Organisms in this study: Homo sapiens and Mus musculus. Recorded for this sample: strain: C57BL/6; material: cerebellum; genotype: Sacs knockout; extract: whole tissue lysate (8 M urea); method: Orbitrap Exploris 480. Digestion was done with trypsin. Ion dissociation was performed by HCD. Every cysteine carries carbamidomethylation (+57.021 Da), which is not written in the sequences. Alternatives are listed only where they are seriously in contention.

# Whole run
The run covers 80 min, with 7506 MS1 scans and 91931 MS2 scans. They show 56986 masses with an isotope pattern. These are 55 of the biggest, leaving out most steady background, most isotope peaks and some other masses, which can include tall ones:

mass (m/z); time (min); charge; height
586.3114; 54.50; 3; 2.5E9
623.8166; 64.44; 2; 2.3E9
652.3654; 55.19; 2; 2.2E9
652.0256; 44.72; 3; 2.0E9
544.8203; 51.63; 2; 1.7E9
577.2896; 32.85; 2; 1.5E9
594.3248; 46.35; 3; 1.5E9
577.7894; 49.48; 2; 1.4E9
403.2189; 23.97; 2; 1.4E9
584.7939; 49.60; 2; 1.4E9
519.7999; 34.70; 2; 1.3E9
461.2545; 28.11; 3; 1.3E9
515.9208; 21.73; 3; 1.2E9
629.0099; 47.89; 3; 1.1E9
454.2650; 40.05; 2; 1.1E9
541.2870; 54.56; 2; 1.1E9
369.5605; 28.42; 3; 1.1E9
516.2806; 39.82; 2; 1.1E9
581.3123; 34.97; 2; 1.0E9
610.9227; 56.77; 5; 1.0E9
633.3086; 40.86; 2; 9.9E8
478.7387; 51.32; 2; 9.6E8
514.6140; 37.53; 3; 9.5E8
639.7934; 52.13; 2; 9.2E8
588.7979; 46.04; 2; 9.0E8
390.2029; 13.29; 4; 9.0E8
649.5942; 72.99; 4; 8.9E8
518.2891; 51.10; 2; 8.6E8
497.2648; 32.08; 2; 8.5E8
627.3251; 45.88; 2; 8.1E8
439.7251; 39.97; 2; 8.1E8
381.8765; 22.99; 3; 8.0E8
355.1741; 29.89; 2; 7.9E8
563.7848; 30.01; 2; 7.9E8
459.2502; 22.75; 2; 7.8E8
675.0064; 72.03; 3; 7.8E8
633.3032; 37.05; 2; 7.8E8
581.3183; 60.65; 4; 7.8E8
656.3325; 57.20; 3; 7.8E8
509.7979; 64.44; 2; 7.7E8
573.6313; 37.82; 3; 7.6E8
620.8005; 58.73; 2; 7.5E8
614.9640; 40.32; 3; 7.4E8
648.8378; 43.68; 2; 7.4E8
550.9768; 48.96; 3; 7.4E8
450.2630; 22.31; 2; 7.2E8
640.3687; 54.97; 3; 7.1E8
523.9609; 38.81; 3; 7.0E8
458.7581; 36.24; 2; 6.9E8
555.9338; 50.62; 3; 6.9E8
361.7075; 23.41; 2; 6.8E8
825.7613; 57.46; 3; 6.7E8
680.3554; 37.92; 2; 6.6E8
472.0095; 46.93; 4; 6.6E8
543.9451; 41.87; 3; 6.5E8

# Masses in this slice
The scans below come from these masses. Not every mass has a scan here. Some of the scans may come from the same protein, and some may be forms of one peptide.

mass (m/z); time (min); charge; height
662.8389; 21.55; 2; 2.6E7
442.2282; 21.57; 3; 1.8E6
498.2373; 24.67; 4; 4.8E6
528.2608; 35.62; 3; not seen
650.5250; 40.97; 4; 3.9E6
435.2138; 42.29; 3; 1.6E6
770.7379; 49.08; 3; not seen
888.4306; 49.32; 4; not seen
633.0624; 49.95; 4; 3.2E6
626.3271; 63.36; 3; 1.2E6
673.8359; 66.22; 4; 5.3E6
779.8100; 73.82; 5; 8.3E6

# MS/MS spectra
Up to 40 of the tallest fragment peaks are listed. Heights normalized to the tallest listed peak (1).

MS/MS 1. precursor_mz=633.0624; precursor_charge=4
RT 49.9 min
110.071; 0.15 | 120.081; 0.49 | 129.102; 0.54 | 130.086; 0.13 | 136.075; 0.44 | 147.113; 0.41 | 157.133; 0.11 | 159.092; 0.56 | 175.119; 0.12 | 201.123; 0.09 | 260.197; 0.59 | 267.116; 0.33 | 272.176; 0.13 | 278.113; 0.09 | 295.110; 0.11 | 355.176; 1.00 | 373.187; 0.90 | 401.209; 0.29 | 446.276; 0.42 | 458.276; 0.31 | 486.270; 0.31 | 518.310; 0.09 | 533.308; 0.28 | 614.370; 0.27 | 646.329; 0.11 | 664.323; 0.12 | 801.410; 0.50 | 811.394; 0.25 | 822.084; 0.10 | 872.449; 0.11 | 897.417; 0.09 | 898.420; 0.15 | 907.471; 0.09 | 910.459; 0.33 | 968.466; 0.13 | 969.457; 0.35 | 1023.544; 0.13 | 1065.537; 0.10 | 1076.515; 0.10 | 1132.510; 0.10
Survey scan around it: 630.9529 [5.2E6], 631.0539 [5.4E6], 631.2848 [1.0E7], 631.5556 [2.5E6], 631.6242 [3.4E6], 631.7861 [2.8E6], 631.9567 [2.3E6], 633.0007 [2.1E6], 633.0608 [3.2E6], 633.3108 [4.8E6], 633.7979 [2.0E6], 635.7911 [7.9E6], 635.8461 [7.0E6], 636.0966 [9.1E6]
Candidates, best first:
1. GVAERTPSFMYPQGTSSSQMVLR 55%
Protein: Neurofascin (Nfasc, Q810U3), if the peptide is right
Explained peaks: 120.081 immonium F | 129.102 a2 | 136.075 immonium Y | 175.119 y1 | 518.310 y4 | 907.471 y8 | 1065.537 y10 | 1076.515 b10

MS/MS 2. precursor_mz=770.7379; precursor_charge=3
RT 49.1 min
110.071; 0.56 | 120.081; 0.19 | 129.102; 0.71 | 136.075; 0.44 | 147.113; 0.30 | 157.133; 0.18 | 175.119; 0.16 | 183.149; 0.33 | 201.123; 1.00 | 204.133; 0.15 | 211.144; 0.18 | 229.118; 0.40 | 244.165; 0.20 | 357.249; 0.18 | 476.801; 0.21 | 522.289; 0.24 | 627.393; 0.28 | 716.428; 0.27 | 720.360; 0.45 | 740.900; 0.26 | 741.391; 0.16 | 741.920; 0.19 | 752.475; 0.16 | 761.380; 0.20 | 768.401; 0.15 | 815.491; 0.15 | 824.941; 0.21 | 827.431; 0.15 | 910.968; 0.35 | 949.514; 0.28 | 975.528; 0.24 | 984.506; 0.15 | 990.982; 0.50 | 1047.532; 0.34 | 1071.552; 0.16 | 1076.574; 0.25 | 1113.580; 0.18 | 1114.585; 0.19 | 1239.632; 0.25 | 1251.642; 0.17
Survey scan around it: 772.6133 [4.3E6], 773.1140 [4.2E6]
Candidates, best first:
1. MIRKEDQGIYTCVATNILGK 90%
Protein: Neurofascin (Nfasc, Q810U3)
Explained peaks: 129.102 y1-H2O | 136.075 immonium Y | 147.113 y1 | 201.123 b3(2+) | 204.133 y2 | 627.393 y6-H2O | 716.428 y7 | 815.491 y8 | 975.528 y9 | 1071.552 b9 | 1076.574 y10 | 1239.632 y11

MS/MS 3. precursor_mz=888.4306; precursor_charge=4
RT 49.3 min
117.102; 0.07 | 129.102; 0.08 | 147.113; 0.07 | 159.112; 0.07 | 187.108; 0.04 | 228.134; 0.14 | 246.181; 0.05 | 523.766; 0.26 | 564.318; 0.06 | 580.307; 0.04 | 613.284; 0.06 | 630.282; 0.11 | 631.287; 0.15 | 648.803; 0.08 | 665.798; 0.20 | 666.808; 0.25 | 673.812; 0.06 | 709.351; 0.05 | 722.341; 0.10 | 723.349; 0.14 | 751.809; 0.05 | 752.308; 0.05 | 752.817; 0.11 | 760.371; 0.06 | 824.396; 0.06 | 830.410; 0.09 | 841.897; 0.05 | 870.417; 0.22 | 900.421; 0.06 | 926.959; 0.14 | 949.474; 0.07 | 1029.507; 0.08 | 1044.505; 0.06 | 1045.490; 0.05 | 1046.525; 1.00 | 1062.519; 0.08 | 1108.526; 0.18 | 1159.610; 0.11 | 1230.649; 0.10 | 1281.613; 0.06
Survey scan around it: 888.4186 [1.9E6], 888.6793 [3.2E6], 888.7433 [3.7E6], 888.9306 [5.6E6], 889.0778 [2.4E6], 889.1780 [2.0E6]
Candidates, best first:
1. VQAENDFGKGPEPDTIIGYSGEDYPRAAPTEVK 90%
Protein: a variant or close relative of Neurofascin (Nfasc, Q810U3)
Explained peaks: 129.102 y1-H2O | 147.113 y1 | 228.134 b2 | 246.181 y2 | 760.371 y14(2+) | 841.897 y15(2+) | 870.417 y16(2+) | 926.959 y17(2+) | 1108.526 y31(3+) | 1281.613 y24(2+)

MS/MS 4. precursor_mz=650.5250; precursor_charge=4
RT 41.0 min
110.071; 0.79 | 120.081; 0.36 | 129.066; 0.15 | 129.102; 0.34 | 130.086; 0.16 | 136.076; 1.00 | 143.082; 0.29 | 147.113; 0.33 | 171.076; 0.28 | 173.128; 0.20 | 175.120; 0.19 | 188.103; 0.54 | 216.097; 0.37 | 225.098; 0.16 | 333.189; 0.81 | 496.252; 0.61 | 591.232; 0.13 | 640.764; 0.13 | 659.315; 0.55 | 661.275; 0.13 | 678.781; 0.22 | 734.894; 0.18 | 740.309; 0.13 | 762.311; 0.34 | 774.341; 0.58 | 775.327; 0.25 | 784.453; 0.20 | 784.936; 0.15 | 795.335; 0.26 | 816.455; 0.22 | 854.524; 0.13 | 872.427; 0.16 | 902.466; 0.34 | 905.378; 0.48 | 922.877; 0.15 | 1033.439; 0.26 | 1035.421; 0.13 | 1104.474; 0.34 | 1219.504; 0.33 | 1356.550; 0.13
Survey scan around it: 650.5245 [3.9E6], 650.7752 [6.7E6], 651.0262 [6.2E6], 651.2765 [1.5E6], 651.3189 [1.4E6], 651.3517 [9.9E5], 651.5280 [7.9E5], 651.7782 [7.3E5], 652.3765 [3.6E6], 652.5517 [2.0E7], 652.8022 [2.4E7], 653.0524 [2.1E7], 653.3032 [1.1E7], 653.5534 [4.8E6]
Candidates, best first:
1. NTVDTSHEDMIHDAQMDYYGTR 99%
Protein: Protein SEC13 homolog (Sec13, Q9D1M0)
Explained peaks: 110.071 immonium H | 136.076 immonium Y | 175.120 y1 | 188.103 a2 | 216.097 b2 | 225.098 int. SH | 333.189 y3 | 496.252 y4 | 659.315 y5 | 661.275 y16(3+) | 678.781 y11(2+) | 762.311 y19(3+) | 774.341 y6 | 795.335 y20(3+) | 905.378 y7 | 922.877 y15(2+) | 1033.439 y8 | 1104.474 y9 | 1219.504 y10 | 1356.550 y11

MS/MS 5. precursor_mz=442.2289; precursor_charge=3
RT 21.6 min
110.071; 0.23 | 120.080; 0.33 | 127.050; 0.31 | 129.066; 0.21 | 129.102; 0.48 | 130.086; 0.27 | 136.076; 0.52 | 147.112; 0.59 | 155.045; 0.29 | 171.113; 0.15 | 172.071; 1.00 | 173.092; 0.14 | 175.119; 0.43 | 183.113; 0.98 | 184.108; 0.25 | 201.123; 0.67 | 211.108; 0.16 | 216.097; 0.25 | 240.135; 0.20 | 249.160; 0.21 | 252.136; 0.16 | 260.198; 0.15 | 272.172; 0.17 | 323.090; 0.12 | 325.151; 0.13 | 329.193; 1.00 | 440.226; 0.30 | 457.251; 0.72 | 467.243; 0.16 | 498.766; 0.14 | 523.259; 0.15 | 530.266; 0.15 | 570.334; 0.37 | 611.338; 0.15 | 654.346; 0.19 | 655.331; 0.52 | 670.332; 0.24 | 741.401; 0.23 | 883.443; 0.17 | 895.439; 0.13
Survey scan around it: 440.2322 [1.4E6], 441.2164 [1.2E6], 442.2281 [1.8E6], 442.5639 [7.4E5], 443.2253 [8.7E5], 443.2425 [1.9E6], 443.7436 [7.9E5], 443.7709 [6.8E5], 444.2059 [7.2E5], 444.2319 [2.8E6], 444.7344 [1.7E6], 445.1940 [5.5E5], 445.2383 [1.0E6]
Candidates, best first:
1. GNLGAGNGNLQGPR 99%
Protein: Matrin-3 (Matr3, Q8K310)
Explained peaks: 155.045 b2-NH3 | 172.071 b2 | 175.119 y1 | 272.172 y2 | 325.151 b4-NH3 | 329.193 y3 | 440.226 y4-NH3 | 457.251 y4 | 570.334 y5 | 741.401 y7 | 895.439 y9-NH3

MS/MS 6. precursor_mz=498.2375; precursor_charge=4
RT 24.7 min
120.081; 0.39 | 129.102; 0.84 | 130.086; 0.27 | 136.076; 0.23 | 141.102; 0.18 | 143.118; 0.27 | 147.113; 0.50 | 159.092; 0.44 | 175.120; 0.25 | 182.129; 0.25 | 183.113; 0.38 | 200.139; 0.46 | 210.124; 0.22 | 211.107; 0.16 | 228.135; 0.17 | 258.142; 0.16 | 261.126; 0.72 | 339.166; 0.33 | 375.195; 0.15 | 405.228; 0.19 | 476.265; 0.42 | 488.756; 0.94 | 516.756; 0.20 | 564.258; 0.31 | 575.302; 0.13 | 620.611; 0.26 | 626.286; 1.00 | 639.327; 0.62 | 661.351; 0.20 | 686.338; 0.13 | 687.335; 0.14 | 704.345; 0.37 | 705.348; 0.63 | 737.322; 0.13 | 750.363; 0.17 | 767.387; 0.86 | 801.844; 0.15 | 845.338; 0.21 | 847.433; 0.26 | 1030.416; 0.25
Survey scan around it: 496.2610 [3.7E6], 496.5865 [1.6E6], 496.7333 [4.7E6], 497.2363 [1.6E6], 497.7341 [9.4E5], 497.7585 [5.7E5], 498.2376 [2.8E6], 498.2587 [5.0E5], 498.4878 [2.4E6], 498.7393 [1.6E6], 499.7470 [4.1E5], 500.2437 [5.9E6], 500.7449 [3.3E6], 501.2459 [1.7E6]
Candidates, best first:
1. LWREEEDGQWKEEQK 90%
Protein: Protein SEC13 homolog (Sec13, Q9D1M0)
Explained peaks: 129.102 y1-H2O | 130.086 y1-NH3 | 147.113 y1 | 159.092 immonium W | 258.142 y2-NH3 | 516.756 y8(2+) | 564.258 y13(3+) | 626.286 y14(3+) | 661.351 y5 | 847.433 y6

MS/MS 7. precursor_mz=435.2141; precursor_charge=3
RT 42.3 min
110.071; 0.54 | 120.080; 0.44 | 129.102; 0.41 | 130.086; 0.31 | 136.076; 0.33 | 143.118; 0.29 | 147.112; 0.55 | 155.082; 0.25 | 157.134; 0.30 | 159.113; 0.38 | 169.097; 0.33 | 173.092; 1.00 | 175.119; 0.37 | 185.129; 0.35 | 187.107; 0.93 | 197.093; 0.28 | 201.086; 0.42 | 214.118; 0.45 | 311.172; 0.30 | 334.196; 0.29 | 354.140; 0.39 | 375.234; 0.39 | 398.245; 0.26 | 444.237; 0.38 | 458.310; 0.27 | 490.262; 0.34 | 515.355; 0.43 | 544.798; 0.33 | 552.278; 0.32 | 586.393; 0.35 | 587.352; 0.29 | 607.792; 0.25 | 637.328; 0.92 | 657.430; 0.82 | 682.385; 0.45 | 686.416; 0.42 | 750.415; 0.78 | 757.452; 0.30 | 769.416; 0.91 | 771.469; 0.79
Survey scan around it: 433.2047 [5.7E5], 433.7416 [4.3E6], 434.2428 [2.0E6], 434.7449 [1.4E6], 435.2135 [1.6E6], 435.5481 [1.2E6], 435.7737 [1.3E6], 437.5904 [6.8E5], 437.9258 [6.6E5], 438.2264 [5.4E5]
Candidates, best first:
1. AETDHLFDLSR 99%
Protein: DNA methyltransferase 1-associated protein 1 (Dmap1, Q9JI44)
Explained peaks: 110.071 immonium H | 120.080 immonium F | 173.092 a2 | 175.119 y1 | 201.086 b2 | 354.140 int. TDH | 375.234 y3 | 444.237 y7(2+) | 490.262 y4 | 552.278 y9(2+) | 607.792 y10-H2O(2+) | 637.328 y5 | 750.415 y6

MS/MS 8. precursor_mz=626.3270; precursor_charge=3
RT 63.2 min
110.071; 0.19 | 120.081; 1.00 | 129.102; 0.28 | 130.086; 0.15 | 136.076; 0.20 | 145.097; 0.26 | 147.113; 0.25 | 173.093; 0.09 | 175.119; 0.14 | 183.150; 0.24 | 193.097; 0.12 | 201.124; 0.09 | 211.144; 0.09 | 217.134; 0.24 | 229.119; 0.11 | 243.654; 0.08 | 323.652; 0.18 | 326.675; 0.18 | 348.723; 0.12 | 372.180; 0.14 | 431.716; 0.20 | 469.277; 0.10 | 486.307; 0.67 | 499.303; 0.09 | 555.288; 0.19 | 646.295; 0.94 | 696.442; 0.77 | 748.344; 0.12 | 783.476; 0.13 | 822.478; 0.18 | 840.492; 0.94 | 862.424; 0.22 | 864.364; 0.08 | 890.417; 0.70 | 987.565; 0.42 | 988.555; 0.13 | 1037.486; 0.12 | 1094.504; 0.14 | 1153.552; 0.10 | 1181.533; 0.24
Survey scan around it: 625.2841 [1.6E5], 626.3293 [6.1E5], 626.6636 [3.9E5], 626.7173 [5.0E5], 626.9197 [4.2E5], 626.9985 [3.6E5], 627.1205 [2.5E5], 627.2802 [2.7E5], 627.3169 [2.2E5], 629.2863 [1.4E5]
Candidates, best first:
1. TRLDCPFFGSPIPTLR 99%
Protein: Neurofascin (Nfasc, Q810U3)
Explained peaks: 120.081 immonium F | 175.119 y1 | 183.150 int. PI-CO | 201.124 int. LD-CO | 211.144 int. PI | 229.119 int. LD | 243.654 y4(2+) | 323.652 b5(2+) | 348.723 y6(2+) | 372.180 b6(2+) | 469.277 y4-NH3 | 486.307 y4 | 646.295 b5 | 696.442 y6 | 783.476 y7 | 822.478 y8-H2O | 840.492 y8 | 862.424 a7 | 890.417 b7 | 987.565 y9 | 1037.486 b8 | 1094.504 b9 | 1153.552 a10 | 1181.533 b10

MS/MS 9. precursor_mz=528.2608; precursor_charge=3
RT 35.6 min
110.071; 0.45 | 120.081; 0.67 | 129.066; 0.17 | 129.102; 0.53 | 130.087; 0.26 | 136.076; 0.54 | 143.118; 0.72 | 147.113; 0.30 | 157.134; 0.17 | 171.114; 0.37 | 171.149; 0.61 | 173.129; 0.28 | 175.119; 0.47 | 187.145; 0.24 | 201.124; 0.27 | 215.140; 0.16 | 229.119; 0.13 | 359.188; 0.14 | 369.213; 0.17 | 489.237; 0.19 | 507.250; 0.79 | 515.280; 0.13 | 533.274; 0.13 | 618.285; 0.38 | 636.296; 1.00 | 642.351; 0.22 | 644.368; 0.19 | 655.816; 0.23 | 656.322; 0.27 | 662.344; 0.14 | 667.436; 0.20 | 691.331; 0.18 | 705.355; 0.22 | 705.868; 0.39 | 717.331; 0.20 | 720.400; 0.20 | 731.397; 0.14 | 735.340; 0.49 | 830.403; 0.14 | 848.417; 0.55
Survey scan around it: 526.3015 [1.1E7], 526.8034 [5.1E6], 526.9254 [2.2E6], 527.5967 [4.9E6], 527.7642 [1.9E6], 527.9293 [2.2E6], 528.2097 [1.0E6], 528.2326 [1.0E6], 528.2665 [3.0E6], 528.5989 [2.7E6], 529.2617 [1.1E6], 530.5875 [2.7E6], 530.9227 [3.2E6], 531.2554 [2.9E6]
Candidates, best first:
1. DAFKADSLVEGTSSR 90%
Protein: Cap-specific mRNA (nucleoside-2'-O-)-methyltransferase 1 (Cmtr1, Q9DBC3)
Explained peaks: 120.081 immonium F | 175.119 y1 | 489.237 y5-H2O | 507.250 y5 | 533.274 b5 | 618.285 y6-H2O | 636.296 y6 | 717.331 b7-H2O | 735.340 b7 | 830.403 b8-H2O | 848.417 b8

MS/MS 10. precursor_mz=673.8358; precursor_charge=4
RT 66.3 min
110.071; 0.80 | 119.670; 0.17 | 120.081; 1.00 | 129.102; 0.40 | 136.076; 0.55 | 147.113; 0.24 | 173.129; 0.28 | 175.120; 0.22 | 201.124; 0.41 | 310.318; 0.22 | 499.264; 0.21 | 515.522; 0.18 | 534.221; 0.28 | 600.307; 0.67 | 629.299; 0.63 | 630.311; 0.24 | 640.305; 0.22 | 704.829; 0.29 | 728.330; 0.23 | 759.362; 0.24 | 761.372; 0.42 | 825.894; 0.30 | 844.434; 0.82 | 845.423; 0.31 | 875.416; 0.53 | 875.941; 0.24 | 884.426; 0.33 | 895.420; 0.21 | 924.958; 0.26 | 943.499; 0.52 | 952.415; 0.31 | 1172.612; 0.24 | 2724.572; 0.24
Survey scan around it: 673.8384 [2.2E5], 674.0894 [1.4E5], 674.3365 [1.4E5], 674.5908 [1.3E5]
Candidates, best first:
1. RDVQTPFVVELEVLDGHEPDGGQR 99%
Protein: Acyl-coenzyme A thioesterase 1 (Acot1, O55137) (or a close relative)
Explained peaks: 110.071 immonium H | 120.081 immonium F | 175.120 y1 | 499.264 b4 | 534.221 y10(2+) | 600.307 b5 | 629.299 y6 | 640.305 y12(2+) | 704.829 y13(2+) | 761.372 y14(2+) | 825.894 y15(2+) | 844.434 b7 | 875.416 y16(2+) | 924.958 y17(2+) | 943.499 b8 | 952.415 y9

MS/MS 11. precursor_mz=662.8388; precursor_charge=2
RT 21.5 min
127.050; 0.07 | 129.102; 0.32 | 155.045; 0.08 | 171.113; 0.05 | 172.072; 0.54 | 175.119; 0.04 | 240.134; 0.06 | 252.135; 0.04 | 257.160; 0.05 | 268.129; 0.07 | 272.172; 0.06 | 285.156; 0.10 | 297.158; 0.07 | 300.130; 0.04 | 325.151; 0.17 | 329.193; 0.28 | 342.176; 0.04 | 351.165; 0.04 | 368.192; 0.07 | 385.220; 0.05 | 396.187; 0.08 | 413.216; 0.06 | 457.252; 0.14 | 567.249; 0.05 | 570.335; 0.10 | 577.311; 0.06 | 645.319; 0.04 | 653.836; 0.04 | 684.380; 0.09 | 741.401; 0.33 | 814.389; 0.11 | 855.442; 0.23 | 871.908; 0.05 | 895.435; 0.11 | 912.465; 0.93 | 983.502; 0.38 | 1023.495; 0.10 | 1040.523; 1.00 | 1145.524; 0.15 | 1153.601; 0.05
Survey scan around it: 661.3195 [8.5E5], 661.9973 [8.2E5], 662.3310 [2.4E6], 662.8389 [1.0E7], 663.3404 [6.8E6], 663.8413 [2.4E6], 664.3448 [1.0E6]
Same neutral mass as scan 5, at another charge and at about the same time. Recurring here: that scan's b2, y1, y2, y3, y4, y5 and y7.
Candidates, best first:
1. GNLGAGNGNLQGPR 99%
Protein: Matrin-3 (Matr3, Q8K310)
Explained peaks: 155.045 b2-NH3 | 171.113 int. LG | 172.072 b2 | 175.119 y1 | 257.160 a3 | 268.129 b3-NH3 | 272.172 y2 | 285.156 b3 | 300.130 int. GAGN | 325.151 b4-NH3 | 329.193 y3 | 342.176 b4 | 385.220 a5 | 396.187 b5-NH3 | 413.216 b5 | 457.252 y4 | 567.249 b7-NH3 | 570.335 y5 | 577.311 y12(2+) | 653.836 precursor-H2O(2+) | 684.380 y6 | 741.401 y7 | 855.442 y8 | 895.435 y9-NH3 | 912.465 y9 | 983.502 y10 | 1023.495 y11-NH3 | 1040.523 y11 | 1153.601 y12

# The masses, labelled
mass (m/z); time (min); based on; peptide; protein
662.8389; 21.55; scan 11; GNLGAGNGNLQGPR; Matr3
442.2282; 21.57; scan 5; GNLGAGNGNLQGPR; Matr3
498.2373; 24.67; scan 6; LWREEEDGQWKEEQK; Sec13
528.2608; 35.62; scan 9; DAFKADSLVEGTSSR; Cmtr1
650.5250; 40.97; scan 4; NTVDTSHEDMIHDAQMDYYGTR; Sec13
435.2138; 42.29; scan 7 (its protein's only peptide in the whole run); AETDHLFDLSR; Dmap1 (rests on one peptide)
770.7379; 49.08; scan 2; MIRKEDQGIYTCVATNILGK; Nfasc
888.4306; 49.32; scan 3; VQAENDFGKGPEPDTIIGYSGEDYPRAAPTEVK; a variant or close relative of Nfasc
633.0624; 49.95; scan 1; GVAERTPSFMYPQGTSSSQMVLR (uncertain); Nfasc, if the peptide is right
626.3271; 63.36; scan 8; TRLDCPFFGSPIPTLR; Nfasc
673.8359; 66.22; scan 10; RDVQTPFVVELEVLDGHEPDGGQR; Acot1 (or a close relative)
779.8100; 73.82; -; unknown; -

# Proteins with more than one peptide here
- Scans 2, 3 and 8: 3 peptides of Neurofascin (Nfasc, Q810U3) or of its close relatives. Scan 1 may belong here too.
- Scans 4 and 6: 2 peptides of Protein SEC13 homolog (Sec13, Q9D1M0). These scans cover residues 6-27 and 193-207 of its 322 residues.